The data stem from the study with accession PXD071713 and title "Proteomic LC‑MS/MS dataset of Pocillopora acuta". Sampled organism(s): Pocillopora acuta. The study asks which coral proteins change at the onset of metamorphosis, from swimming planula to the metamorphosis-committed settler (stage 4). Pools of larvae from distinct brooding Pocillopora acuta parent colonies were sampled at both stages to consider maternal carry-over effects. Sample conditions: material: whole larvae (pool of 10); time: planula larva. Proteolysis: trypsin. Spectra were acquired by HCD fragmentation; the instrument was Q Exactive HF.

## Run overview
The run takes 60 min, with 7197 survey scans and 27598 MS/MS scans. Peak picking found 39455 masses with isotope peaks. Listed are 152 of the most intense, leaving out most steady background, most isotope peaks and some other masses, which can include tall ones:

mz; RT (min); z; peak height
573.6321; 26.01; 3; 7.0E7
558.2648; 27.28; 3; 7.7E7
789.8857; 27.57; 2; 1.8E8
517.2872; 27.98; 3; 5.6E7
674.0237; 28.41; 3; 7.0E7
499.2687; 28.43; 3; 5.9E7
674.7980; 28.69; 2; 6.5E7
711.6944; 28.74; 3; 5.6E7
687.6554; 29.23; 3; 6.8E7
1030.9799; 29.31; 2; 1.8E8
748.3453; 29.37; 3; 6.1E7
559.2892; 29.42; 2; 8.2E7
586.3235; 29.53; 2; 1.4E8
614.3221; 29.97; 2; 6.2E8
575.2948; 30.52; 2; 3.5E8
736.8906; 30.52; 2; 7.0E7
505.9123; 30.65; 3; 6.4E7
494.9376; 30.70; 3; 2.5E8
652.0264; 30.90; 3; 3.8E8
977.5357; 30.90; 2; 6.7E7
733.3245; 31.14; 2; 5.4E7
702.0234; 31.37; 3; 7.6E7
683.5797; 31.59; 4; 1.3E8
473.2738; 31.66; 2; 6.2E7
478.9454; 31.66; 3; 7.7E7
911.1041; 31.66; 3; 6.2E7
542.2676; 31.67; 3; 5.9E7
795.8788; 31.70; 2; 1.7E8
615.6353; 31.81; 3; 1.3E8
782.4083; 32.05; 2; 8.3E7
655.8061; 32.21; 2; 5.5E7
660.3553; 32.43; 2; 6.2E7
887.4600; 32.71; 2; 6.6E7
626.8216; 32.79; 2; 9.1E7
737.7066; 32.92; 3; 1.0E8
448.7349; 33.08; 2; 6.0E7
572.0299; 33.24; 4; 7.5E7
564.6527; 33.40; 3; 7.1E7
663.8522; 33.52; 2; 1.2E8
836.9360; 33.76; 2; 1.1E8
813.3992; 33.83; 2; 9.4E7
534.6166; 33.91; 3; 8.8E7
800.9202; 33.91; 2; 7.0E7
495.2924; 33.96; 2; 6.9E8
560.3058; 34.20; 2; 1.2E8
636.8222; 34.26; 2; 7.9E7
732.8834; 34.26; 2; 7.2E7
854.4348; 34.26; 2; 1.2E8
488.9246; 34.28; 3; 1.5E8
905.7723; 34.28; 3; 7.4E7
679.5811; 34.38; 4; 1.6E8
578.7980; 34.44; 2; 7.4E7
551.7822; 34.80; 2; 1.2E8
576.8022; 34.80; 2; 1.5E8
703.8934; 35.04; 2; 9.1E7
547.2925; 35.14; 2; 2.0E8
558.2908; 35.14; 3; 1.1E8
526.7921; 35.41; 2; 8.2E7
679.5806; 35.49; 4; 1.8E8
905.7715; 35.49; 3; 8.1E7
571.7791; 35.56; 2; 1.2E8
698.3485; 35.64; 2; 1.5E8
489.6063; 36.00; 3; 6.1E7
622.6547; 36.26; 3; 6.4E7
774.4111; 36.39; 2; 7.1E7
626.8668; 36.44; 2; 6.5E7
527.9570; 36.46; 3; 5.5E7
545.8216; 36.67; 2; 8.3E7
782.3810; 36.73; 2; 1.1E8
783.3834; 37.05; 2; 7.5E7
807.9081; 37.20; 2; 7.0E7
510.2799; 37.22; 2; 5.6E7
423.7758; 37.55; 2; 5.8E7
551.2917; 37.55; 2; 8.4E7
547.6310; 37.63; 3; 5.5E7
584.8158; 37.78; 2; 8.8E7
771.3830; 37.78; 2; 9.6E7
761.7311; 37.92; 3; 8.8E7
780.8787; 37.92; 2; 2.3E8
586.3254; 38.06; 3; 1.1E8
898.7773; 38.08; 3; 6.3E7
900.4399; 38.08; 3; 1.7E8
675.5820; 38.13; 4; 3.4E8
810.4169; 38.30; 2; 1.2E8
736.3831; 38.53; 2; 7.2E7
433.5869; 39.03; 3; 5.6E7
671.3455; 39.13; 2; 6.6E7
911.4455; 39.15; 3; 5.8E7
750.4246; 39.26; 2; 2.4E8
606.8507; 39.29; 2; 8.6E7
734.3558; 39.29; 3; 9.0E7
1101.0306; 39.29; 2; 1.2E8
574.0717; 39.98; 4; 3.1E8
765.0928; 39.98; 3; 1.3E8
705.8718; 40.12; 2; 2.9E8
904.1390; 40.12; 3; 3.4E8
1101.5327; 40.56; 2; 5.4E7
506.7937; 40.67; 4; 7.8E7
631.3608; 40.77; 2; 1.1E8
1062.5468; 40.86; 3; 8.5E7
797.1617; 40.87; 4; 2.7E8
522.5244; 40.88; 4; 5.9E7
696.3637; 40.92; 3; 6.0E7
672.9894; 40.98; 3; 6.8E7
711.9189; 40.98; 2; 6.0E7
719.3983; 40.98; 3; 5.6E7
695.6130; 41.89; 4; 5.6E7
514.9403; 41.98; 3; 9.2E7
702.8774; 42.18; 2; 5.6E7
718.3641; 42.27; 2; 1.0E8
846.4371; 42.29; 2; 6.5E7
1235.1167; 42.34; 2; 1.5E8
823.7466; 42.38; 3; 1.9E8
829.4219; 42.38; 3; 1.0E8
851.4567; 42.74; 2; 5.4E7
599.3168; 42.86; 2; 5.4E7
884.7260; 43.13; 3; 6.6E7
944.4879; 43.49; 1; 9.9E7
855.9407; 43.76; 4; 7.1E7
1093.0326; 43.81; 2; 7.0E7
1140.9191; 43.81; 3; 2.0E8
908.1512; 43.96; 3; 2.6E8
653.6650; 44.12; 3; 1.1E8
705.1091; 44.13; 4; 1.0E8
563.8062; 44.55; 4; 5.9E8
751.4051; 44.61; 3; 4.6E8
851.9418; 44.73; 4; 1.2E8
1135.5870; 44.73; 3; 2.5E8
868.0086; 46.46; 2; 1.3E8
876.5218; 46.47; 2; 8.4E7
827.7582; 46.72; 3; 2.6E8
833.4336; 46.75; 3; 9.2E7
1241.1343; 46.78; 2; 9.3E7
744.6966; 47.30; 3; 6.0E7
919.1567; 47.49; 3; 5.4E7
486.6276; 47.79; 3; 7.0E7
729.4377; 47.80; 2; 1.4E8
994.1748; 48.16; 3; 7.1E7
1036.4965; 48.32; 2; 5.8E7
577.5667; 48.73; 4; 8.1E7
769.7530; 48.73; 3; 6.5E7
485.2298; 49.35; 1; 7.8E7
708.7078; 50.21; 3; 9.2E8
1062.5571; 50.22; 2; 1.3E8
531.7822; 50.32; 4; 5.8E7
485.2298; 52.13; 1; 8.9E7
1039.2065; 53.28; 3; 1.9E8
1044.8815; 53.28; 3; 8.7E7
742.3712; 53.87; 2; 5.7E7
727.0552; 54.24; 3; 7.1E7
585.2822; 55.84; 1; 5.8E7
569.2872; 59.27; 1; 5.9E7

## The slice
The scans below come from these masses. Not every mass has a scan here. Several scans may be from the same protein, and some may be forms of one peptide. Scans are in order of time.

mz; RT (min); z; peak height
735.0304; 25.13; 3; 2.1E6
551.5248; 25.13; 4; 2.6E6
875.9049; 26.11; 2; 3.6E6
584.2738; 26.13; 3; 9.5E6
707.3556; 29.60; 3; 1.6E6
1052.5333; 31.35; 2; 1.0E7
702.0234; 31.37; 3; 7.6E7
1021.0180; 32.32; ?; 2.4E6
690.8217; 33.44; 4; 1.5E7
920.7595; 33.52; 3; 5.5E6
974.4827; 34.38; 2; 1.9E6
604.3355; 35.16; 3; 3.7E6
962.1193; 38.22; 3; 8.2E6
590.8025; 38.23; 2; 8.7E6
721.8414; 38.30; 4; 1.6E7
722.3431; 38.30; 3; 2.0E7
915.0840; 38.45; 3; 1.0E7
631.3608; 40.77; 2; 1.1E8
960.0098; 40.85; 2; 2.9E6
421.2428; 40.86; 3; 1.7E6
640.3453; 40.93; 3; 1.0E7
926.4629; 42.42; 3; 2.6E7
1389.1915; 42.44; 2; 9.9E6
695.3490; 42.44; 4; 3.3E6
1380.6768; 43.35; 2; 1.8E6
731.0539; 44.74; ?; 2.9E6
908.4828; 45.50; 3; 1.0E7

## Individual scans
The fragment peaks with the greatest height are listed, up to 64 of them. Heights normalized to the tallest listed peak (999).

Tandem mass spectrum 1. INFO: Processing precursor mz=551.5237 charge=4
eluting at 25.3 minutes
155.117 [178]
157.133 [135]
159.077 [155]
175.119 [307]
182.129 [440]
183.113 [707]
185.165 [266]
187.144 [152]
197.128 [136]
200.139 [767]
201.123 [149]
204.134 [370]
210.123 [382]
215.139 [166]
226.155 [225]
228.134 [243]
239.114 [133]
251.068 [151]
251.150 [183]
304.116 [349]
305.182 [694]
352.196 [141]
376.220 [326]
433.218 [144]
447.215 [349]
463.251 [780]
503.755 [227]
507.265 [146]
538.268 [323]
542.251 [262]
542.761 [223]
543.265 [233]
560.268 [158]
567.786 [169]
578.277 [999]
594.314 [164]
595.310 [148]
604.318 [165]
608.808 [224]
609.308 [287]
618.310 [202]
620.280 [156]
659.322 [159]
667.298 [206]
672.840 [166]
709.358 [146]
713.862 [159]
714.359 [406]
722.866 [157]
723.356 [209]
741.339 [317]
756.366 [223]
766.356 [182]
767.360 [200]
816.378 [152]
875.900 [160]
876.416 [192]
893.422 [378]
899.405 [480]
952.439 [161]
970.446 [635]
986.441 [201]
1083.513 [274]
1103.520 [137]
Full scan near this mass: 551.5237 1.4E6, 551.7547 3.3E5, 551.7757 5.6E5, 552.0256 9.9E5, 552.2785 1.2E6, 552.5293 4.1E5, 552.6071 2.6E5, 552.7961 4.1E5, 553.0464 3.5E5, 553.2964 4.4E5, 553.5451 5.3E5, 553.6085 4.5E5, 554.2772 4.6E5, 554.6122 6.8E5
Rank 1: QVPKDQWTHIAGTYDSATGK
Assignment confidence: very high
Protein: LamG-like jellyroll fold domain-containing protein (pdam_00006420, A0A3M6UY06, Pocillopora damicornis)
Fragment ions:
internal GT: 159.077
internal VP: 197.128
a2+: 200.139
y2+: 204.134
b2-H2O+: 210.123
internal PK: 226.155
b2+: 228.134
internal TH: 239.114
internal HI: 251.150
y3+: 305.182
internal THI: 352.196
y4+: 376.220
b7-NH3++: 433.218
y5+: 463.251
y6-H2O+: 560.268
y6+: 578.277
b10-NH3++: 608.808
b10-NH3++ iso1: 609.308
y18+++: 659.322
b12-NH3++: 672.840
b13-H2O++: 722.866
b13-NH3++: 723.356
y7+: 741.339
internal PKDQWT: 756.366
y16++: 875.900
y9+: 899.405
y10-H2O+: 952.439
y10+: 970.446
b9-NH3+: 1103.520

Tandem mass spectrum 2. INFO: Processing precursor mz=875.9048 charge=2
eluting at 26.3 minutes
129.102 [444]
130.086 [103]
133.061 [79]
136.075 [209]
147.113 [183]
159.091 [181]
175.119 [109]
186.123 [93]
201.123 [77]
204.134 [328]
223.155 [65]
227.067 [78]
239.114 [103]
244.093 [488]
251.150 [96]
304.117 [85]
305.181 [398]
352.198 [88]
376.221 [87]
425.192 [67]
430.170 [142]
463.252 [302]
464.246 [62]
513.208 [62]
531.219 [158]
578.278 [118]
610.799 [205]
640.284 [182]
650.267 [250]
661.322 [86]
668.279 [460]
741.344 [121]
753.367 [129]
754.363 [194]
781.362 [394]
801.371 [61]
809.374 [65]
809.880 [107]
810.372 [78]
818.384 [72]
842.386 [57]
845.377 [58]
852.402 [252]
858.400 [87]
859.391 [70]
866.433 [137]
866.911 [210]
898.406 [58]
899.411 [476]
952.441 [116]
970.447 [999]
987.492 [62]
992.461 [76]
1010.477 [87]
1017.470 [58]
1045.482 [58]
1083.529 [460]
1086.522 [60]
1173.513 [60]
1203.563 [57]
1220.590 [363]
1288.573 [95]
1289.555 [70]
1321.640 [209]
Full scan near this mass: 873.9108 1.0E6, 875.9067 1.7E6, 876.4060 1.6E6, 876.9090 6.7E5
Relative to scan 1, the neutral mass is about 452.27 Da lighter. Recurring here: scan 1's y2+, y3+, y4+, y5+, y6+, y7+, y9+ and y10+.
Rank 1: DQWTHIAGTYDSATGK
Assignment confidence: very high
Protein: LamG-like jellyroll fold domain-containing protein (pdam_00006420, A0A3M6UY06, Pocillopora damicornis)
Fragment ions:
y1-H2O+: 129.102
y1-NH3+: 130.086
imm(Y): 136.075
y1+: 147.113
imm(W): 159.091
y2-H2O+: 186.123
y2+: 204.134
internal HI-CO: 223.155
b2-NH3+: 227.067
internal TH: 239.114
b2+: 244.093
internal HI: 251.150
y3+: 305.181
internal THI: 352.198
y4+: 376.221
internal WTH: 425.192
b3+: 430.170
y5+: 463.252
b4-H2O+: 513.208
b4+: 531.219
y6+: 578.278
y12++: 610.799
a5+: 640.284
b5-H2O+: 650.267
y13++: 661.322
b5+: 668.279
y7+: 741.344
a6+: 753.367
y14++: 754.363
b6+: 781.362
y15-NH3++: 809.880
y15++: 818.384
y8+: 842.386
b7+: 852.402
y9+: 899.411
y10-H2O+: 952.441
y10+: 970.447
b9-H2O+: 992.461
b9+: 1010.477
y11+: 1083.529
y12-NH3+: 1203.563
y12+: 1220.590
y13+: 1321.640

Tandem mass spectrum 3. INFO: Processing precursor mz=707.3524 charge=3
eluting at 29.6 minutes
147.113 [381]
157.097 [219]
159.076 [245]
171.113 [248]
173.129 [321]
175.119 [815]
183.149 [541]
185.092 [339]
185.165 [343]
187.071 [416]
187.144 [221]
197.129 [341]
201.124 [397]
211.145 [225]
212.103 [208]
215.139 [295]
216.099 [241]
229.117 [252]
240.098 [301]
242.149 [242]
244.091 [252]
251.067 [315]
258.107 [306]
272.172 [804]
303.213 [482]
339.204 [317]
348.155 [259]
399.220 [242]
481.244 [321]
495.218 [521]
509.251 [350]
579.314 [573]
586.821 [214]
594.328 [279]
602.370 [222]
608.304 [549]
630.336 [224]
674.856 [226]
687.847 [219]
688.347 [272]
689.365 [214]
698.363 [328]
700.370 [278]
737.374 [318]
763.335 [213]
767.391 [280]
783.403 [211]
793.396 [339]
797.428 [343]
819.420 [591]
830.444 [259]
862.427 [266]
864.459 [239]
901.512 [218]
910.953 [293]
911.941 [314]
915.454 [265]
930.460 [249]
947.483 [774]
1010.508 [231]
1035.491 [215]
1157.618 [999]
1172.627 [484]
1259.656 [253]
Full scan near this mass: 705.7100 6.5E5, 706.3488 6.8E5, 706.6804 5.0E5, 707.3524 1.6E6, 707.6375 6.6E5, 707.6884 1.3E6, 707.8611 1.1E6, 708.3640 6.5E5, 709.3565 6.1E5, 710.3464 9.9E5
Rank 1: EGIPSYVDSP(ox)SAADLAIDKR
Assignment confidence: moderate
Protein: LamG-like jellyroll fold domain-containing protein (pdam_00006420, A0A3M6UY06, Pocillopora damicornis), if the peptide is right
Fragment ions:
a2+: 159.076
y1+: 175.119
b2+: 187.071
internal AAD: 258.107
y2+: 303.213
internal PSY: 348.155
y11++: 586.821
y5+: 602.370
y12++: 630.336
y13++: 687.847
y13++ iso1: 688.347
y14++: 737.374
y16++: 862.427
y8+: 901.512
y17++: 910.953
y11+: 1172.627
y12+: 1259.656

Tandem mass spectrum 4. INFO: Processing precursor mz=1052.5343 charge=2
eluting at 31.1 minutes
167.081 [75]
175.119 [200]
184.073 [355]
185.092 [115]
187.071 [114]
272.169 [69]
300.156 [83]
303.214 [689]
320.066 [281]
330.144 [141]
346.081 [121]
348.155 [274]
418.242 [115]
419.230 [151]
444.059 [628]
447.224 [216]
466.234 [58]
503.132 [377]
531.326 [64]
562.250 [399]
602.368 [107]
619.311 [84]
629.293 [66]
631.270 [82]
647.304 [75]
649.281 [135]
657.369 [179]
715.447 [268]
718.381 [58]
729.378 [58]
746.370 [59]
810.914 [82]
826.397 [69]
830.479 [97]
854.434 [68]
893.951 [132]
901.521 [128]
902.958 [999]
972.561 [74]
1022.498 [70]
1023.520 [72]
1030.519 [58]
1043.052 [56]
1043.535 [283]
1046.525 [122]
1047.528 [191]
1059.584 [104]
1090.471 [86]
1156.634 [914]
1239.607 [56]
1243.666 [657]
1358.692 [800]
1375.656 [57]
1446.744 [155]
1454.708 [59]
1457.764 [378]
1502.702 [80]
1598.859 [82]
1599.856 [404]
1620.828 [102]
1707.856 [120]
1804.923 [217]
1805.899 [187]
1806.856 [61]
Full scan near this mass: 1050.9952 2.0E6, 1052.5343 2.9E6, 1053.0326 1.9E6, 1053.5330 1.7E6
Rank 1: EGIPSYVDSPSAADLAIDKR
Assignment confidence: very high
Protein: LamG-like jellyroll fold domain-containing protein (pdam_00006420, A0A3M6UY06, Pocillopora damicornis)
Fragment ions:
internal PS-H2O: 167.081
y1+: 175.119
internal PS: 185.092
b2+: 187.071
b3+: 300.156
y2+: 303.214
internal PSY-H2O: 330.144
internal PSY: 348.155
y3+: 418.242
internal PSYV: 447.224
b5-H2O+: 466.234
y4+: 531.326
internal PSYVD: 562.250
y5+: 602.368
a6+: 619.311
b6-H2O+: 629.293
b6+: 647.304
internal PSYVDS: 649.281
y6+: 715.447
a7+: 718.381
y14++: 729.378
b7+: 746.370
y15++: 810.914
y7+: 830.479
y16++: 854.434
y17-H2O++: 893.951
y8+: 901.521
y17++: 902.958
precursor-H2O++: 1043.535
y10+: 1059.584
y11+: 1156.634
y12+: 1243.666
y13+: 1358.692
y14+: 1457.764
b15+: 1502.702
y15+: 1620.828
y16+: 1707.856
y17+: 1804.923

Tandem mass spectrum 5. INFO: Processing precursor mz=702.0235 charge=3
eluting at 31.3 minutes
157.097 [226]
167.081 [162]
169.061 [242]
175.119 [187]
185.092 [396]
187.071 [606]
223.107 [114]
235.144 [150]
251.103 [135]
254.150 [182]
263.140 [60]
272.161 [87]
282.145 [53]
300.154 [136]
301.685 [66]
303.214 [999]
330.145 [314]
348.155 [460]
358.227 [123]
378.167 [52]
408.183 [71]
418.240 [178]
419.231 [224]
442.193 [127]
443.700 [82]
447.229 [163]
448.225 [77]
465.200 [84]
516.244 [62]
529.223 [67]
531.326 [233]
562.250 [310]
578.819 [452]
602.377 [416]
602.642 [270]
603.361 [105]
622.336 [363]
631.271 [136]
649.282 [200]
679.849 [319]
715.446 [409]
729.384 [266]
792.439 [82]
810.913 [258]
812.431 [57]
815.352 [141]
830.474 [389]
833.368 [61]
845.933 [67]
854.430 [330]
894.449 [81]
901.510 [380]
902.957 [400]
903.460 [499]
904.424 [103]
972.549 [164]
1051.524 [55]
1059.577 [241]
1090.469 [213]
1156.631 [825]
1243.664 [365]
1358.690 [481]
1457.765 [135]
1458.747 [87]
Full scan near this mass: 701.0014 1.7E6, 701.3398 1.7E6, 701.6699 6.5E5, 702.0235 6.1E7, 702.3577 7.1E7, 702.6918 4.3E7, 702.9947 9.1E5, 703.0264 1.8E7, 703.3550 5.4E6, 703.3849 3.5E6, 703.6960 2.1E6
The same neutral mass as scan 4, at another charge and at about the same time. Shared peaks include scan 4's y11+, y12+, y13+, y14+, y14++, y15++, y16++ and y17++.
Rank 1: EGIPSYVDSPSAADLAIDKR
Assignment confidence: very high
Protein: LamG-like jellyroll fold domain-containing protein (pdam_00006420, A0A3M6UY06, Pocillopora damicornis)
Fragment ions:
internal PS-CO: 157.097
internal PS-H2O: 167.081
b2-H2O+: 169.061
y1+: 175.119
internal PS: 185.092
b2+: 187.071
internal SY-CO: 223.107
internal YV-CO: 235.144
internal SY: 251.103
internal YV: 263.140
a3+: 272.161
b3-H2O+: 282.145
b3+: 300.154
y5++: 301.685
y2+: 303.214
internal PSY-H2O: 330.145
internal PSY: 348.155
y6++: 358.227
internal YVD: 378.167
y3+: 418.240
internal PSAAD: 442.193
internal SYVD: 465.200
y4+: 531.326
internal PSYVD: 562.250
y11++: 578.819
y12++: 622.336
internal PSYVDS: 649.282
y13++: 679.849
y6+: 715.446
y14++: 729.384
y15++: 810.913
y7+: 830.474
y16++: 854.430
y17-NH3++: 894.449
y8+: 901.510
y17++: 902.957
y17++ iso1: 903.460
y9+: 972.549
y10+: 1059.577
y11+: 1156.631
y12+: 1243.664
y13+: 1358.690
y14+: 1457.765

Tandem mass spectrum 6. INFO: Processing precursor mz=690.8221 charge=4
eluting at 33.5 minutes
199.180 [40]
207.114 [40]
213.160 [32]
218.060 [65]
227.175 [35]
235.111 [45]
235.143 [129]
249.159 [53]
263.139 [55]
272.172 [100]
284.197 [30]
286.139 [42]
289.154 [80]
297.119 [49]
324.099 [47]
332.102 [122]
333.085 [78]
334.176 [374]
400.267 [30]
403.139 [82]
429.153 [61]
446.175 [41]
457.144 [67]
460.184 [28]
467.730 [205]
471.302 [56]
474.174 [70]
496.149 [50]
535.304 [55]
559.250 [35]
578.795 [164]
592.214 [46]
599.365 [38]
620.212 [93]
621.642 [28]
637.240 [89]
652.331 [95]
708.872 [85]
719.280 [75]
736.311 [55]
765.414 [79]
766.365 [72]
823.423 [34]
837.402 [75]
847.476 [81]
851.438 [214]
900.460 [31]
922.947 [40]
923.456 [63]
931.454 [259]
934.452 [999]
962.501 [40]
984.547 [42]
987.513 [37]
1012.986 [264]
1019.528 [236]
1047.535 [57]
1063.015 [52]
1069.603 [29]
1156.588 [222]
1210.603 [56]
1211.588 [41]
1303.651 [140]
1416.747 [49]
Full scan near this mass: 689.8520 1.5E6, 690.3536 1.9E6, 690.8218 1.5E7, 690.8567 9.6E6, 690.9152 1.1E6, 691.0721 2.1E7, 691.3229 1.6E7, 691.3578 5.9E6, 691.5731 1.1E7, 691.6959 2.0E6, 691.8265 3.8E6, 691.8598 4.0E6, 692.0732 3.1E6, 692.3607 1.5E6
Rank 1: C(cam)GNAAYVYC(cam)GDILFHGDTFQAKPR
Assignment confidence: very high
Protein: LamG-like jellyroll fold domain-containing protein (pdam_00006420, A0A3M6UY06, Pocillopora damicornis)
Fragment ions:
internal IL-CO: 199.180
b2+: 218.060
internal IL: 227.175
internal YV-CO: 235.143
internal YV: 263.139
y2+: 272.172
internal GDI: 286.139
internal YC(cam): 324.099
b3+: 332.102
internal C(cam)GD: 333.085
y3+: 400.267
b4+: 403.139
y4+: 471.302
b5+: 474.174
internal YC(cam)GD: 496.149
y10++: 578.795
y5+: 599.365
b6-NH3+: 620.212
b6+: 637.240
y11++: 652.331
y12++: 708.872
b7-NH3+: 719.280
b7+: 736.311
y13++: 765.414
y7+: 847.476
y15++: 851.438
y16-NH3++: 922.947
y16-NH3++ iso1: 923.456
y16++: 931.454
y8+: 962.501
y17++: 1012.986
y9+: 1019.528
y10+: 1156.588
y11+: 1303.651
y12+: 1416.747
Probably mixed in: AVYLPAGGQWYR, charge 2, m/z 690.86; its peaks: b3+ 334.176, y6+ 766.365, y7+ 837.402, y8+ 934.452, y9+ 1047.535, y10+ 1210.603

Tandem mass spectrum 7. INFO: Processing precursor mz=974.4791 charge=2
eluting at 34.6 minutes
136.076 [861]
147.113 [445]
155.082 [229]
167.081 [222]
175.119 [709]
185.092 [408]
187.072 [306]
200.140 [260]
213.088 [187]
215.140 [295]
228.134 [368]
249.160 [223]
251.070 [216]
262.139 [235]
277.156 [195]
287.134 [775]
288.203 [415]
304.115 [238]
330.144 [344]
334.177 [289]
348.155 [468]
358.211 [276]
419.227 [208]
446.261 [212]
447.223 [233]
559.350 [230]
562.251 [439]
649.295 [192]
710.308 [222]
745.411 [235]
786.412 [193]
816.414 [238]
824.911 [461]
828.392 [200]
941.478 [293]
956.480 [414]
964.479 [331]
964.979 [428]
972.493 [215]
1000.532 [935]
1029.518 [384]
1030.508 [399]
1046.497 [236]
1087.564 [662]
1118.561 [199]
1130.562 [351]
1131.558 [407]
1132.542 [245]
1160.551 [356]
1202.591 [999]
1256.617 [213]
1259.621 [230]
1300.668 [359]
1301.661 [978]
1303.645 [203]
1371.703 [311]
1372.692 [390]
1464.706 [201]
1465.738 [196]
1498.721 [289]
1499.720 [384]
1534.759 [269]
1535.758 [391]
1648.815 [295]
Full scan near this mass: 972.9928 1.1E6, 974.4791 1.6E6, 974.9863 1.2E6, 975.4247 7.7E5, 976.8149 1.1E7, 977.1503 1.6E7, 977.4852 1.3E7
Relative to scan 5, this peptide measures about 156.11 Da lighter. Shared peaks include that scan's b2+. Moved by the same mass: scan 5's y2+ to 147.113 (y1+ here), y3+ to 262.139 (y2+ here), y6+ to 559.350 (y5+ here), y8+ to 745.411 (y7+ here), y11+ to 1000.532 (y10+ here).
Rank 1: EGIPSYVDSPSAADLAIDK
Assignment confidence: very high
Protein: LamG-like jellyroll fold domain-containing protein (pdam_00006420, A0A3M6UY06, Pocillopora damicornis)
Fragment ions:
imm(Y): 136.076
y1+: 147.113
b2+: 187.072
y2+: 262.139
internal PSY-H2O: 330.144
internal PSY: 348.155
y4+: 446.261
internal PSYV: 447.223
y5+: 559.350
internal PSYVD: 562.251
y7+: 745.411
y16++: 824.911
y10+: 1000.532
y11+: 1087.564
y12+: 1202.591
y13+: 1301.661
y16+: 1648.815

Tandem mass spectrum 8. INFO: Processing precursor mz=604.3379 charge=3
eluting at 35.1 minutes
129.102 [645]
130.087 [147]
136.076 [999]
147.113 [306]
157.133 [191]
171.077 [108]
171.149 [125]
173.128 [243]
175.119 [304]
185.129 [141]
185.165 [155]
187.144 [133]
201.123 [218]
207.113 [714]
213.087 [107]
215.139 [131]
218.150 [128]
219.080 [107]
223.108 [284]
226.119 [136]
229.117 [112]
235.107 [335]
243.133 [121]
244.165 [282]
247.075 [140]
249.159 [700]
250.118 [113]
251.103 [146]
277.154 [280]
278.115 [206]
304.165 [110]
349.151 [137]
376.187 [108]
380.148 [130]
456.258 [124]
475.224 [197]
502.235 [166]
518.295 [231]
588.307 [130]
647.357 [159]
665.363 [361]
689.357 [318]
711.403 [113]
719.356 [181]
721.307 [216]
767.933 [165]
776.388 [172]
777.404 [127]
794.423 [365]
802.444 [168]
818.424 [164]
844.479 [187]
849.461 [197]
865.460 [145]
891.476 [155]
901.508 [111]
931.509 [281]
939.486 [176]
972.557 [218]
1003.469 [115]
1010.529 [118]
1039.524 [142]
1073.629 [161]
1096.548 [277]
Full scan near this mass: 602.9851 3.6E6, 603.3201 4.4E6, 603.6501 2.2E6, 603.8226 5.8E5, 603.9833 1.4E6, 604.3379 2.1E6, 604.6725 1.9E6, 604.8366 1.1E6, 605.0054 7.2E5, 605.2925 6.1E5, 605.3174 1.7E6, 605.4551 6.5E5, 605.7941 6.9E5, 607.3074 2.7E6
Rank 1: IYNYALTKAEIEALAK
Assignment confidence: high
Protein: LamG-like jellyroll fold domain-containing protein (pdam_00006420, A0A3M6UY06, Pocillopora damicornis)
Fragment ions:
y1-H2O+: 129.102
y1-NH3+: 130.087
imm(Y): 136.076
y1+: 147.113
y2-NH3+: 201.123
y2+: 218.150
a2+: 249.159
b2+: 277.154
internal NYA: 349.151
y14++: 767.933
y8+: 844.479
y15++: 849.461
y9+: 972.557
y10+: 1073.629

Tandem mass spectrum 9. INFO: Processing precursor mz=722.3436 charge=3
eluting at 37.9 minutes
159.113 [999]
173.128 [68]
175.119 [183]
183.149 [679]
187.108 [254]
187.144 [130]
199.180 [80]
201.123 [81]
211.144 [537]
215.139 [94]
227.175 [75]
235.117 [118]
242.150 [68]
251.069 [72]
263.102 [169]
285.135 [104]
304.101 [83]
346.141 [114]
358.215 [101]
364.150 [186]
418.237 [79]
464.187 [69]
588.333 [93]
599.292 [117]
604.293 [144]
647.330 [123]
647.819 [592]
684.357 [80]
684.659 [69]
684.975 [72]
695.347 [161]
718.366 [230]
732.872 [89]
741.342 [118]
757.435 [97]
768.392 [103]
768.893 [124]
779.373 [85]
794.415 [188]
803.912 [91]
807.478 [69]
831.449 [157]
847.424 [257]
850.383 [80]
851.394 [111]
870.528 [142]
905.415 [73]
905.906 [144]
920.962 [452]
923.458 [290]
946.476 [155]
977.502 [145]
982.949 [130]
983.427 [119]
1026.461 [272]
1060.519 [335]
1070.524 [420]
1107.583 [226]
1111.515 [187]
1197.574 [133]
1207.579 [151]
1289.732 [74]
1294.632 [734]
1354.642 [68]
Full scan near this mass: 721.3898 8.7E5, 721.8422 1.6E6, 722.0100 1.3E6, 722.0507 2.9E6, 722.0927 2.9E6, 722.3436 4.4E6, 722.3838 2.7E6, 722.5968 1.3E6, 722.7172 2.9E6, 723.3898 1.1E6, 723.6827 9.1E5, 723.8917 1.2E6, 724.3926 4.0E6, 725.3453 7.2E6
Rank 1: ISHQC(cam)GQFHFEVNYGSVR
Assignment confidence: high
Protein: LamG-like jellyroll fold domain-containing protein (pdam_00006420, A0A3M6UY06, Pocillopora damicornis)
Fragment ions:
a2+: 173.128
y1+: 175.119
b2+: 201.123
y4+: 418.237
y10++: 604.293
y6+: 695.347
y7+: 794.415
y14++: 850.383
y15-H2O++: 905.415
y15-NH3++: 905.906
y8+: 923.458
y16++: 982.949
y17++: 1026.461
y9+: 1070.524
y10+: 1207.579
y11+: 1354.642

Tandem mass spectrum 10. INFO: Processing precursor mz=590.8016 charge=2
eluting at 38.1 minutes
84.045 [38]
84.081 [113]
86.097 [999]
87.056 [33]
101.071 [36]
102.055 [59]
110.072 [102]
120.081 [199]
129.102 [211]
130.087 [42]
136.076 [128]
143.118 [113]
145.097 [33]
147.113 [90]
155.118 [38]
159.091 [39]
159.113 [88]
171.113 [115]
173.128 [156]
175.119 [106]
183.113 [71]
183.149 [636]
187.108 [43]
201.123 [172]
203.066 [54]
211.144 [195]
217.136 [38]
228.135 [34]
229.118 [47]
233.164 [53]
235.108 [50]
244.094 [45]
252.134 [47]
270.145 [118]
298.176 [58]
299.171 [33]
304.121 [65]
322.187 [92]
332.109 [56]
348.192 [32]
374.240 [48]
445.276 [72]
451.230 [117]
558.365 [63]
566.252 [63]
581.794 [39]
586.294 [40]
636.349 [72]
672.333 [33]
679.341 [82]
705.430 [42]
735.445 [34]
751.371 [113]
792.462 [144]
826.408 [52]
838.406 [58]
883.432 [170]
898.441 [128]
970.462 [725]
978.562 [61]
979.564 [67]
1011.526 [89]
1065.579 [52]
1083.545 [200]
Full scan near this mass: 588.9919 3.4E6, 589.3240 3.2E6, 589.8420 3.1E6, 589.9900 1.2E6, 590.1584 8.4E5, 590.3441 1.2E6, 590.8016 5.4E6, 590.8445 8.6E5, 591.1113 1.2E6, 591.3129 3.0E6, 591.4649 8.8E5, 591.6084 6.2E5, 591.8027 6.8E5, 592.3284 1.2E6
Rank 1: PLSGFIDEFR
Assignment confidence: very high
Protein: LamG-like jellyroll fold domain-containing protein (pdam_00006420, A0A3M6UY06, Pocillopora damicornis)
Fragment ions:
imm(E-H2O): 84.045
imm(L/I): 86.097
imm(E): 102.055
imm(F): 120.081
internal LS-CO: 173.128
y1+: 175.119
internal LS-H2O: 183.113
a2+: 183.149
internal LS: 201.123
b2+: 211.144
internal ID: 229.118
b3+: 298.176
y2+: 322.187
y3+: 451.230
y4+: 566.252
precursor-H2O++: 581.794
y5+: 679.341
y6+: 826.408
y7+: 883.432
y8+: 970.462
y9+: 1083.545

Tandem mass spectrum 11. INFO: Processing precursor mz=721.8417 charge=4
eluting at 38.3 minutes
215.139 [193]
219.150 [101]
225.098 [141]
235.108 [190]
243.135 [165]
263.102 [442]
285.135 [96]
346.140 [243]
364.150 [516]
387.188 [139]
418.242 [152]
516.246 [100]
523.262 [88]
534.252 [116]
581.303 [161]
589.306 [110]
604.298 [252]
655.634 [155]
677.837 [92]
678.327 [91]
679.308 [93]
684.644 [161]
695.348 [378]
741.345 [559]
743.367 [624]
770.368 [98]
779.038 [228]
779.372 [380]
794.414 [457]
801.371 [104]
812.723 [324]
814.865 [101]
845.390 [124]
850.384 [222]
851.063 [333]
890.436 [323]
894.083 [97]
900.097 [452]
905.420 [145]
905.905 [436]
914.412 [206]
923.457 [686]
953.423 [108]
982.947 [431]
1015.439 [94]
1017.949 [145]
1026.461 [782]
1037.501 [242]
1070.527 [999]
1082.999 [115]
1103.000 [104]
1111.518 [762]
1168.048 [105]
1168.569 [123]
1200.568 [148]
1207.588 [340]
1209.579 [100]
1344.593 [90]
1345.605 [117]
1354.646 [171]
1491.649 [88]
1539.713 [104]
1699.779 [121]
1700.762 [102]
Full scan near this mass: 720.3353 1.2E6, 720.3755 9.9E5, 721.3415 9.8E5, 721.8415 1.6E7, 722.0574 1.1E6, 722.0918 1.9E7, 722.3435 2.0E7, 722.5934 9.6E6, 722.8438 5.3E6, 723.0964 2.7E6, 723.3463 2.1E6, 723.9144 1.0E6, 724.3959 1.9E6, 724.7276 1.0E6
Relative to scan 9, the neutral mass is about 719.33 Da heavier. Shared peaks include scan 9's y8+, y9+, y10+, y10++, y11+, y14++, y16++ and y17++.
Rank 1: SVFDTIGISHQC(cam)GQFHFEVNYGSVR
Assignment confidence: very high
Protein: LamG-like jellyroll fold domain-containing protein (pdam_00006420, A0A3M6UY06, Pocillopora damicornis)
Fragment ions:
internal TI: 215.139
internal SH: 225.098
internal FD-CO: 235.108
internal FD: 263.102
internal FH: 285.135
internal FDT-H2O: 346.140
internal FDT: 364.150
internal DTIG: 387.188
y4+: 418.242
y5+: 581.303
y10++: 604.298
y16+++: 655.634
y11++: 677.837
y6-NH3+: 678.327
y17+++: 684.644
y6+: 695.348
y19+++: 741.345
y13++: 770.368
y20+++: 779.038
y20+++ iso1: 779.372
y7+: 794.414
y21+++: 812.723
y14++: 850.384
y22+++: 851.063
y23+++: 900.097
y15-H2O++: 905.420
y15-NH3++: 905.905
y15++: 914.412
y8+: 923.457
y16++: 982.947
y17-NH3++: 1017.949
y17++: 1026.461
y9+: 1070.527
y18++: 1082.999
y19-NH3++: 1103.000
y19++: 1111.518
y20++: 1168.048
b11-NH3+: 1168.569
y10+: 1207.588
y21-H2O++: 1209.579
b12+: 1345.605
y11+: 1354.646
y13+: 1539.713
y14+: 1699.779

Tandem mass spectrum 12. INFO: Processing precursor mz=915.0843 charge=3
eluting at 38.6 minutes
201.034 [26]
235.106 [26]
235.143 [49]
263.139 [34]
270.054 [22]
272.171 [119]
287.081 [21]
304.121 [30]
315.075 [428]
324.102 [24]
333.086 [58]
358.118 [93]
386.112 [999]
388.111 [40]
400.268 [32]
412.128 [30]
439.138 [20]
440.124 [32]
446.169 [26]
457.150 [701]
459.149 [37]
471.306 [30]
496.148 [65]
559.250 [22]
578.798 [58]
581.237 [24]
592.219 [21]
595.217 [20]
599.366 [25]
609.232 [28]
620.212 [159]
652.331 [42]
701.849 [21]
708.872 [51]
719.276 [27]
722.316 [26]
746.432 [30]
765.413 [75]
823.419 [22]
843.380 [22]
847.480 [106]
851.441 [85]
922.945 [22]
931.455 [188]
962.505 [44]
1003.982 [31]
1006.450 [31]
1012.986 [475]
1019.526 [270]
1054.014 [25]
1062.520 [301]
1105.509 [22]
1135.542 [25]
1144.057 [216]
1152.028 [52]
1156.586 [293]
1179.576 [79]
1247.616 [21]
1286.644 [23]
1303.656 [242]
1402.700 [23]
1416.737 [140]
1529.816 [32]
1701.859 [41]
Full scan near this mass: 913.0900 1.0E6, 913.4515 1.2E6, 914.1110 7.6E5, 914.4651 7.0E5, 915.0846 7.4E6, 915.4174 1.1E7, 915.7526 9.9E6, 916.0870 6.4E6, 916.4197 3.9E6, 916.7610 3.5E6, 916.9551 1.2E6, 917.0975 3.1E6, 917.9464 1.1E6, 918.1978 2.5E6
Relative to scan 6, the neutral mass is about 17.03 Da lighter. Recurring here: scan 6's y11+, y11++, y12+, y12++, y13++, y15++, y16++ and y17++. Moved by the same mass: that scan's b2+ to 201.034, b3+ to 315.075, b4+ to 386.112, b5+ to 457.150, b6+ to 620.212.
Rank 1: C(pyrocam)GNAAYVYC(cam)GDILFHGDTFQAKPR
Assignment confidence: moderate
Protein: LamG-like jellyroll fold domain-containing protein (pdam_00006420, A0A3M6UY06, Pocillopora damicornis), if the peptide is right
Fragment ions:
b2+: 201.034
internal AY: 235.106
internal YV-CO: 235.143
internal YV: 263.139
y2+: 272.171
a3+: 287.081
b3+: 315.075
internal YC(cam): 324.102
internal C(cam)GD: 333.086
a4+: 358.118
b4+: 386.112
y3+: 400.268
b5-H2O+: 439.138
b5-NH3+: 440.124
internal C(cam)GDI: 446.169
b5+: 457.150
y4+: 471.306
internal YC(cam)GD: 496.148
y10++: 578.798
a6+: 592.219
y5+: 599.366
b6+: 620.212
y11++: 652.331
y12++: 708.872
b7+: 719.276
y6+: 746.432
y13++: 765.413
y7+: 847.480
y15++: 851.441
y16-NH3++: 922.945
y16++: 931.455
y8+: 962.505
y17-H2O++: 1003.982
y17++: 1012.986
y9+: 1019.526
y18-NH3++: 1054.014
y18++: 1062.520
y19-NH3++: 1135.542
y19++: 1144.057
y10+: 1156.586
y20++: 1179.576
y11-NH3+: 1286.644
y11+: 1303.656
y12+: 1416.737
y13+: 1529.816
y15+: 1701.859

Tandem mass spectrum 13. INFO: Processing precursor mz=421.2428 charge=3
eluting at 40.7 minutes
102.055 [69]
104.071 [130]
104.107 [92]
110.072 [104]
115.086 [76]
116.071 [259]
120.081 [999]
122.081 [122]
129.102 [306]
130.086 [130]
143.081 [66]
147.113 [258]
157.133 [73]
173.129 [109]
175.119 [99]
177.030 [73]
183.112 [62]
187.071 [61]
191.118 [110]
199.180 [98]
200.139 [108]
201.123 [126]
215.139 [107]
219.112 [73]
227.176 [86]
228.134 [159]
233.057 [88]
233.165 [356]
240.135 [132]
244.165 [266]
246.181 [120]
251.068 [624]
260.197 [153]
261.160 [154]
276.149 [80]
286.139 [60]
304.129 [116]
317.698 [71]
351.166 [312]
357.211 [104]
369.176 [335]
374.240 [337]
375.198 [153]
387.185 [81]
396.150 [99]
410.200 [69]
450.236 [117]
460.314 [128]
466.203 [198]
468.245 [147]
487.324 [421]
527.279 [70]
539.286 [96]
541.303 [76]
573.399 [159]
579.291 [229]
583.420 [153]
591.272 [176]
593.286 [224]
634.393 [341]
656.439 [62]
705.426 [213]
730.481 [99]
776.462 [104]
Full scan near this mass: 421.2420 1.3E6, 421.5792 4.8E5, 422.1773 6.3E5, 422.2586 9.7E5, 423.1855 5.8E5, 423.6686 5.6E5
Rank 1: EGVTVAAFINLK
Assignment confidence: very high
Protein: LamG-like jellyroll fold domain-containing protein (pdam_00006420, A0A3M6UY06, Pocillopora damicornis)
Fragment ions:
a1+: 102.055
imm(F): 120.081
y1-H2O+: 129.102
y1-NH3+: 130.086
y1+: 147.113
b2+: 187.071
y4++: 244.165
y2+: 260.197
b3+: 286.139
y5++: 317.698
y3-NH3+: 357.211
b4-H2O+: 369.176
y3+: 374.240
b4+: 387.185
b5-H2O+: 468.245
y4+: 487.324
b6-H2O+: 539.286
y5+: 634.393
y6+: 705.426
y7+: 776.462

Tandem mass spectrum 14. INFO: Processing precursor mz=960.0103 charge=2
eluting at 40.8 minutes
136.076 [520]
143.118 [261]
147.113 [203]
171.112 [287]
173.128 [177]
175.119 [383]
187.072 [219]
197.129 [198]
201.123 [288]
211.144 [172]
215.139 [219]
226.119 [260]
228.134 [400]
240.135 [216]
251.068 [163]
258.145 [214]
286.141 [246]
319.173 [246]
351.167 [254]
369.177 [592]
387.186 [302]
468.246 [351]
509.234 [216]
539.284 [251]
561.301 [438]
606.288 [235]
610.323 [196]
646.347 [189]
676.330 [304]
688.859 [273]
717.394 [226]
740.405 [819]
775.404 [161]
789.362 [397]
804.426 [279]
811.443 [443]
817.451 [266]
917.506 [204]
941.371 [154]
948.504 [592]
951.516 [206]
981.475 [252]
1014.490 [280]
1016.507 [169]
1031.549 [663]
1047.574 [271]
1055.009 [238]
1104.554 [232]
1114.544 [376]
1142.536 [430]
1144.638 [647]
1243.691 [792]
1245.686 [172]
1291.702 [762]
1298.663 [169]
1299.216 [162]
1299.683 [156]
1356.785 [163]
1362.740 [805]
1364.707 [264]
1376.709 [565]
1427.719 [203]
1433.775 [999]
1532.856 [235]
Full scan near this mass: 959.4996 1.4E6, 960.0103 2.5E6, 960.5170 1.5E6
Against scan 13, this peptide measures about 657.30 Da heavier. Recurring here: that scan's b2+, b3+ and b4+. Shifted by that mass: scan 13's y1+ to 804.426 (y7+ here), y2+ to 917.506 (y8+ here), y3+ to 1031.549 (y9+ here), y4+ to 1144.638 (y10+ here), y5+ to 1291.702 (y11+ here).
Rank 1: EGVTVAAFINLKDIEGSR
Assignment confidence: high
Protein: LamG-like jellyroll fold domain-containing protein (pdam_00006420, A0A3M6UY06, Pocillopora damicornis)
Fragment ions:
internal VA-CO: 143.118
internal VA: 171.112
internal VT-CO: 173.128
y1+: 175.119
b2+: 187.072
internal VT: 201.123
internal IN: 228.134
a3+: 258.145
b3+: 286.141
y3+: 319.173
b4-H2O+: 369.177
b4+: 387.186
b5-H2O+: 468.246
b6-H2O+: 539.284
y5+: 561.301
b7-H2O+: 610.323
y11++: 646.347
y6+: 676.330
y13++: 717.394
b8+: 775.404
y7+: 804.426
y15++: 817.451
y8+: 917.506
y9+: 1031.549
y10+: 1144.638
y11+: 1291.702
y12+: 1362.740
y13+: 1433.775
y14+: 1532.856

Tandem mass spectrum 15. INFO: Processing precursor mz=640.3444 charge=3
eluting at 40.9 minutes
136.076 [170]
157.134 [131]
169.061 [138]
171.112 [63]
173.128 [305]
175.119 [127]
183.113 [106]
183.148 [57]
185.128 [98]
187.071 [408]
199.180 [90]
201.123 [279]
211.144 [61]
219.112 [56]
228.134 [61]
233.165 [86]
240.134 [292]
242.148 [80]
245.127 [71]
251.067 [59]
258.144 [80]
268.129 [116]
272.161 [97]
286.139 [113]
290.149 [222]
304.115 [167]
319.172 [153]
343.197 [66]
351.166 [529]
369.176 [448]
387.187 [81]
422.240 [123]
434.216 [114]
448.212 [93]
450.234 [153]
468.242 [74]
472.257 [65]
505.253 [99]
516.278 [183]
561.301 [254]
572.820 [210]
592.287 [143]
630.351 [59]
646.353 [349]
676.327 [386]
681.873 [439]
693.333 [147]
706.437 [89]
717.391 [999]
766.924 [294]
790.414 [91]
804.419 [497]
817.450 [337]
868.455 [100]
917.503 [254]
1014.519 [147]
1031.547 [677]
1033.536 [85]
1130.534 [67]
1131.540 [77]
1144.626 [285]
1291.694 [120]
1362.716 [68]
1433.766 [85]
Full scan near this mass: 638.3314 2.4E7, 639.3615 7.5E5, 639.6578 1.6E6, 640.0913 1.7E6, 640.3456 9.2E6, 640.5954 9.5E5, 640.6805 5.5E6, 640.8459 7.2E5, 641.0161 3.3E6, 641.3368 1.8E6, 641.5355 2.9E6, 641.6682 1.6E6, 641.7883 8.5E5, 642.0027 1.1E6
The same neutral mass as scan 14, in a different charge state and at about the same time. The peaks in common include that scan's y8+, y9+, y10+, y11+, y11++, y13+, y13++ and y15++.
Rank 1: EGVTVAAFINLKDIEGSR
Assignment confidence: very high
Protein: LamG-like jellyroll fold domain-containing protein (pdam_00006420, A0A3M6UY06, Pocillopora damicornis)
Fragment ions:
b2-H2O+: 169.061
internal VA: 171.112
internal VT-CO: 173.128
y1+: 175.119
internal VT-H2O: 183.113
b2+: 187.071
internal VT: 201.123
internal AF: 219.112
internal IN: 228.134
internal VAA: 242.148
y2-NH3+: 245.127
a3+: 258.144
b3-H2O+: 268.129
internal TVA: 272.161
b3+: 286.139
internal AAF: 290.149
y3+: 319.172
internal TVAA: 343.197
b4-H2O+: 369.176
b4+: 387.187
y4+: 448.212
b5-H2O+: 468.242
y9++: 516.278
y5+: 561.301
y10++: 572.820
y11++: 646.353
y6+: 676.327
y12++: 681.873
y13++: 717.391
y14++: 766.924
y7+: 804.419
y15++: 817.450
y8+: 917.503
y9-NH3+: 1014.519
y9+: 1031.547
y10+: 1144.626
y11+: 1291.694
y13+: 1433.766

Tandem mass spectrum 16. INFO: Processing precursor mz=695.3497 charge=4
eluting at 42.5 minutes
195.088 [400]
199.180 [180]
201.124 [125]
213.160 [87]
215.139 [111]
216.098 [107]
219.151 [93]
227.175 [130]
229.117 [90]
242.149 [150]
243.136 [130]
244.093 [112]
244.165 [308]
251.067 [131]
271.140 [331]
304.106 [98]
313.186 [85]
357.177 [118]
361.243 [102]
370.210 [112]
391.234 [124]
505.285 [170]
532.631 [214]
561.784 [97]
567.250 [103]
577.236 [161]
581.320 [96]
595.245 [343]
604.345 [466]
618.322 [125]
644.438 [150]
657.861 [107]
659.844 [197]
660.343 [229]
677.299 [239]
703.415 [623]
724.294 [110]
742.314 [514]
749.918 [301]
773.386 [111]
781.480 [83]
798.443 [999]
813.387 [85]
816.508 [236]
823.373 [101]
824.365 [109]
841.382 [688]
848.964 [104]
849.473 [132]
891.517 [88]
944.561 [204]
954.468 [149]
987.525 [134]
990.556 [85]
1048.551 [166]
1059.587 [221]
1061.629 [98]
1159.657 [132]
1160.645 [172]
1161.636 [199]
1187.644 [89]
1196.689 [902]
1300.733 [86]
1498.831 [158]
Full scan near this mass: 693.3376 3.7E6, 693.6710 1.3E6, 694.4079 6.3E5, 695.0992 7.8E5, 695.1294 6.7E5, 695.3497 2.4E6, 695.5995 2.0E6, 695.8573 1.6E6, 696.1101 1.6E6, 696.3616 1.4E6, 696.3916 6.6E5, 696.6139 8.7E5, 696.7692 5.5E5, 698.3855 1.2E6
Rank 1: GNVVEDSSGYANNGILQDGAIVVNFPK via the M+1 peak
Assignment confidence: moderate
Competing matches: GNVVEDSSGYANN(deam)GILQDGAIVVNFPK (very low)
Protein: LamG-like jellyroll fold domain-containing protein (pdam_00006420, A0A3M6UY06, Pocillopora damicornis)
Fragment ions for the leading candidate:
internal GAI: 242.149
internal DGA: 244.093
y2+: 244.165
b3+: 271.140
internal NVV: 313.186
internal LQD: 357.177
b4+: 370.210
y3+: 391.234
y4+: 505.285
y5+: 604.345
y6+: 703.415
y7+: 816.508
y9+: 944.561
y10+: 1059.587
y11+: 1187.644
y12+: 1300.733

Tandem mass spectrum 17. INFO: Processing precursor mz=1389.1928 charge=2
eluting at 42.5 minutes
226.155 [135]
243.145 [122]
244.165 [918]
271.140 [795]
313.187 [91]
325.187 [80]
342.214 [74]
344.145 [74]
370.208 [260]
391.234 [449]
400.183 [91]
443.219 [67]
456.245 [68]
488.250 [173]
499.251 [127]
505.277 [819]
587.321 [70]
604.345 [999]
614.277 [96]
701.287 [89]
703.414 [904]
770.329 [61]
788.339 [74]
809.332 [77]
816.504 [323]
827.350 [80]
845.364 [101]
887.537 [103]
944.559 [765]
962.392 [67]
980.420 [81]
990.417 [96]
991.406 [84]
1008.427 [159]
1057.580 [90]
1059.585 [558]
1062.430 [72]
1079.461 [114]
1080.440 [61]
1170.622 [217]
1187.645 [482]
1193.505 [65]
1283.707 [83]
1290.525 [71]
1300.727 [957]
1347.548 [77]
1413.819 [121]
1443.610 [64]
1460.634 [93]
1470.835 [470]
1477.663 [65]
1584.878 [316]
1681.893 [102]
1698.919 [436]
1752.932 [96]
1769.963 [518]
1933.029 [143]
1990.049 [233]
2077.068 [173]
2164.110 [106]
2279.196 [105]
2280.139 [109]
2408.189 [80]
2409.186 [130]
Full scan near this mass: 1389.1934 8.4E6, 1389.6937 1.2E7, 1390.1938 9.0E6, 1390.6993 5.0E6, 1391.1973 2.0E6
Rank 1: GNVVEDSSGYANNGILQDGAIVVNFPK
Assignment confidence: very high
Protein: LamG-like jellyroll fold domain-containing protein (pdam_00006420, A0A3M6UY06, Pocillopora damicornis)
Fragment ions:
y2-H2O+: 226.155
a3+: 243.145
y2+: 244.165
b3+: 271.140
internal NVV: 313.187
a4+: 342.214
internal VED: 344.145
b4+: 370.208
y3+: 391.234
y4-NH3+: 488.250
b5+: 499.251
y4+: 505.277
y5-NH3+: 587.321
y5+: 604.345
b6+: 614.277
y6+: 703.414
b8-H2O+: 770.329
b8+: 788.339
y7+: 816.504
b9-H2O+: 827.350
b9+: 845.364
y8+: 887.537
y9+: 944.559
b10-H2O+: 990.417
b10-NH3+: 991.406
b10+: 1008.427
y10+: 1059.585
b11-NH3+: 1062.430
b11+: 1079.461
y11-NH3+: 1170.622
y11+: 1187.645
b12+: 1193.505
y12-NH3+: 1283.707
b13-NH3+: 1290.525
y12+: 1300.727
b14-NH3+: 1347.548
y13+: 1413.819
b15-NH3+: 1460.634
y14+: 1470.835
b15+: 1477.663
y15+: 1584.878
y16-NH3+: 1681.893
y16+: 1698.919
y17-NH3+: 1752.932
y17+: 1769.963
y18+: 1933.029
y19+: 1990.049
y20+: 2077.068
y21+: 2164.110
y23+: 2408.189
y23+ iso1: 2409.186

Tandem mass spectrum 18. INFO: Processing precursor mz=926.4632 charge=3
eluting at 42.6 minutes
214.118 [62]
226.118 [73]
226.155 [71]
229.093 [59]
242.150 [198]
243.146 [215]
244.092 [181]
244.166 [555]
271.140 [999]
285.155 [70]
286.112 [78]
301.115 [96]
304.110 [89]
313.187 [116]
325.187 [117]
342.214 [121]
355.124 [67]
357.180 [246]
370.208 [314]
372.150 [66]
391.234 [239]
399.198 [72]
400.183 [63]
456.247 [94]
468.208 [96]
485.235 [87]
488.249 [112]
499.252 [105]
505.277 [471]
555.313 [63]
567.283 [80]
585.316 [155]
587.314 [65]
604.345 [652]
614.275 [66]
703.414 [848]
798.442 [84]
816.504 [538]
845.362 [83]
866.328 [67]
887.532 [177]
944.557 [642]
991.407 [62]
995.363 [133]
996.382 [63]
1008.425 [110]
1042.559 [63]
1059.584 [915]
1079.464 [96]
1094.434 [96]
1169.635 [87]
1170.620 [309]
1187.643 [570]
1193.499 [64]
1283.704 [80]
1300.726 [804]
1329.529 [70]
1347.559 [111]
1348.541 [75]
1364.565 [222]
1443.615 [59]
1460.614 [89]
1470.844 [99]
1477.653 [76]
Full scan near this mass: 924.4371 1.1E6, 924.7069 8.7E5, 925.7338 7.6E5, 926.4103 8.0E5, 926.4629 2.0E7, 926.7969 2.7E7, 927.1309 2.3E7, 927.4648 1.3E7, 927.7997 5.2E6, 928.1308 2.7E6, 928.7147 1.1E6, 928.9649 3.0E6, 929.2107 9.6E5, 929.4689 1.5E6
The same neutral mass as scan 17, in a different charge state and at about the same time. Recurring here: scan 17's y6+, y7+, y8+, y9+, y10+, y11+, y12+ and y14+.
Rank 1: GNVVEDSSGYANNGILQDGAIVVNFPK
Assignment confidence: very high
Protein: LamG-like jellyroll fold domain-containing protein (pdam_00006420, A0A3M6UY06, Pocillopora damicornis)
Fragment ions:
internal NV: 214.118
y2-H2O+: 226.155
internal NN: 229.093
internal LQ: 242.150
a3+: 243.146
internal QD: 244.092
y2+: 244.166
b3+: 271.140
internal NGI: 285.155
internal NNG: 286.112
internal QDG: 301.115
internal NVV: 313.187
a4+: 342.214
b4+: 370.208
internal QDGA: 372.150
y3+: 391.234
internal NNGI: 399.198
y4-NH3+: 488.249
b5+: 499.252
y4+: 505.277
y11-H2O++: 585.316
y5-NH3+: 587.314
y5+: 604.345
b6+: 614.275
y6+: 703.414
y7+: 816.504
b9+: 845.362
y8+: 887.532
y9+: 944.557
b10-NH3+: 991.407
b10+: 1008.425
y10-NH3+: 1042.559
y10+: 1059.584
b11+: 1079.464
y11-H2O+: 1169.635
y11-NH3+: 1170.620
y11+: 1187.643
b12+: 1193.499
y12-NH3+: 1283.704
y12+: 1300.726
b14+: 1364.565
b15-NH3+: 1460.614
y14+: 1470.844
b15+: 1477.653

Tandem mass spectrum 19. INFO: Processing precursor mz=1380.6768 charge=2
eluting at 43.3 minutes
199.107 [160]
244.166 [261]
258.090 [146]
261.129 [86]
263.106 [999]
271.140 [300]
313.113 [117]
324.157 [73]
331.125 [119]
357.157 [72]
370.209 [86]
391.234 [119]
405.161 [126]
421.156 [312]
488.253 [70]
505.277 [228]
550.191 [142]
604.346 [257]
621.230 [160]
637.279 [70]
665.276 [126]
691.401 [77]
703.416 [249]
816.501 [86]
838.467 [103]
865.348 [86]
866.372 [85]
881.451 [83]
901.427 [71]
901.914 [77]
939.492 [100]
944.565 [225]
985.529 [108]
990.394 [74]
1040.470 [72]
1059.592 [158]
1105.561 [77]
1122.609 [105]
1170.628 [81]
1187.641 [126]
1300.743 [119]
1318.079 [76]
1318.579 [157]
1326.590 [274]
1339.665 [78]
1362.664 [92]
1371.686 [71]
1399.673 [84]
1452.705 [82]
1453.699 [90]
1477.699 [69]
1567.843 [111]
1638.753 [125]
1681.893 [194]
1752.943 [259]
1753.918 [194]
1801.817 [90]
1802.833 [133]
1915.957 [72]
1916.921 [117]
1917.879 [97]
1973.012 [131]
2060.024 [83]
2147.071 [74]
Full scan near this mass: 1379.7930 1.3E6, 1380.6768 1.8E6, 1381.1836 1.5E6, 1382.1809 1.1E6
Relative to scan 18, the neutral mass is about 17.03 Da lighter. The peaks in common include scan 18's y4+, y5+, y6+, y7+, y9+, y10+, y11+ and y12+.
Rank 1: GNVVEDSSGYANN(-nh3)GILQDGAIVVNFPK
Assignment confidence: low
Competing matches: GNVVEDSSGYAN(-nh3)NGILQDGAIVVNFPK (very low)
Protein: LamG-like jellyroll fold domain-containing protein (pdam_00006420, A0A3M6UY06, Pocillopora damicornis), if the peptide is right
Fragment ions for the leading candidate:
y2+: 244.166
b3+: 271.140
b4+: 370.209
y3+: 391.234
y4-NH3+: 488.253
y4+: 505.277
y5+: 604.346
y6+: 703.416
y7+: 816.501
y9+: 944.565
y10+: 1059.592
y11-NH3+: 1170.628
y11+: 1187.641
y12+: 1300.743
precursor-H2O++: 1371.686
y15+: 1567.843
y16+: 1681.893
y17+: 1752.943
y19+: 1973.012
y20+: 2060.024
y21+: 2147.071

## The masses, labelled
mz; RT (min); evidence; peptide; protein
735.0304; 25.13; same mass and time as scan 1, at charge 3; QVPKDQWTHIAGTYDSATGK; LamG-like jellyroll fold domain-containing protein (A0A3M6UY06)
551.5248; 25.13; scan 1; QVPKDQWTHIAGTYDSATGK; LamG-like jellyroll fold domain-containing protein (A0A3M6UY06)
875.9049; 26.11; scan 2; DQWTHIAGTYDSATGK; LamG-like jellyroll fold domain-containing protein (A0A3M6UY06)
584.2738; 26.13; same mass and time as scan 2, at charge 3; DQWTHIAGTYDSATGK; LamG-like jellyroll fold domain-containing protein (A0A3M6UY06)
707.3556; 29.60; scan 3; EGIPSYVDSP(ox)SAADLAIDKR (uncertain); LamG-like jellyroll fold domain-containing protein (A0A3M6UY06), if the peptide is right
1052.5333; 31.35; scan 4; EGIPSYVDSPSAADLAIDKR; LamG-like jellyroll fold domain-containing protein (A0A3M6UY06)
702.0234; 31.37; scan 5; EGIPSYVDSPSAADLAIDKR; LamG-like jellyroll fold domain-containing protein (A0A3M6UY06)
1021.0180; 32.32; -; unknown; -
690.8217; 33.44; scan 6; C(cam)GNAAYVYC(cam)GDILFHGDTFQAKPR; LamG-like jellyroll fold domain-containing protein (A0A3M6UY06)
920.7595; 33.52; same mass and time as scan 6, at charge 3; C(cam)GNAAYVYC(cam)GDILFHGDTFQAKPR; LamG-like jellyroll fold domain-containing protein (A0A3M6UY06)
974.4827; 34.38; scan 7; EGIPSYVDSPSAADLAIDK; LamG-like jellyroll fold domain-containing protein (A0A3M6UY06)
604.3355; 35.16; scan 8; IYNYALTKAEIEALAK; LamG-like jellyroll fold domain-containing protein (A0A3M6UY06)
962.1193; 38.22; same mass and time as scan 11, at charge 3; SVFDTIGISHQC(cam)GQFHFEVNYGSVR; LamG-like jellyroll fold domain-containing protein (A0A3M6UY06)
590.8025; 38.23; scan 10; PLSGFIDEFR; LamG-like jellyroll fold domain-containing protein (A0A3M6UY06)
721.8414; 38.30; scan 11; SVFDTIGISHQC(cam)GQFHFEVNYGSVR; LamG-like jellyroll fold domain-containing protein (A0A3M6UY06)
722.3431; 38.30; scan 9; ISHQC(cam)GQFHFEVNYGSVR; LamG-like jellyroll fold domain-containing protein (A0A3M6UY06)
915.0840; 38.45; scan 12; C(pyrocam)GNAAYVYC(cam)GDILFHGDTFQAKPR (uncertain); LamG-like jellyroll fold domain-containing protein (A0A3M6UY06), if the peptide is right
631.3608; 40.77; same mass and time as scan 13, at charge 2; EGVTVAAFINLK; LamG-like jellyroll fold domain-containing protein (A0A3M6UY06)
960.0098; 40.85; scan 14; EGVTVAAFINLKDIEGSR; LamG-like jellyroll fold domain-containing protein (A0A3M6UY06)
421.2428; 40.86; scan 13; EGVTVAAFINLK; LamG-like jellyroll fold domain-containing protein (A0A3M6UY06)
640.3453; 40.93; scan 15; EGVTVAAFINLKDIEGSR; LamG-like jellyroll fold domain-containing protein (A0A3M6UY06)
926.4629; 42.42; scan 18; GNVVEDSSGYANNGILQDGAIVVNFPK; LamG-like jellyroll fold domain-containing protein (A0A3M6UY06)
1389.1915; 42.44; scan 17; GNVVEDSSGYANNGILQDGAIVVNFPK; LamG-like jellyroll fold domain-containing protein (A0A3M6UY06)
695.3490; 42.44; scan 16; GNVVEDSSGYANNGILQDGAIVVNFPK via the M+1 peak (uncertain); LamG-like jellyroll fold domain-containing protein (A0A3M6UY06)
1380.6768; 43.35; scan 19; GNVVEDSSGYANN(-nh3)GILQDGAIVVNFPK (uncertain); LamG-like jellyroll fold domain-containing protein (A0A3M6UY06), if the peptide is right
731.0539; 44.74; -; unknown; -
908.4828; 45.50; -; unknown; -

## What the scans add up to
- Scans 1, 2, 4, 5, 6, 7, 8, 9, 10, 11, 13, 14, 15, 16, 17 and 18: 12 peptides of LamG-like jellyroll fold domain-containing protein (pdam_00006420, A0A3M6UY06, Pocillopora damicornis). These scans cover residues 36-55, 67-93, 96-162, 182-201 and 238-263 of its 337 residues. Scans 3, 12 and 19 may belong here too.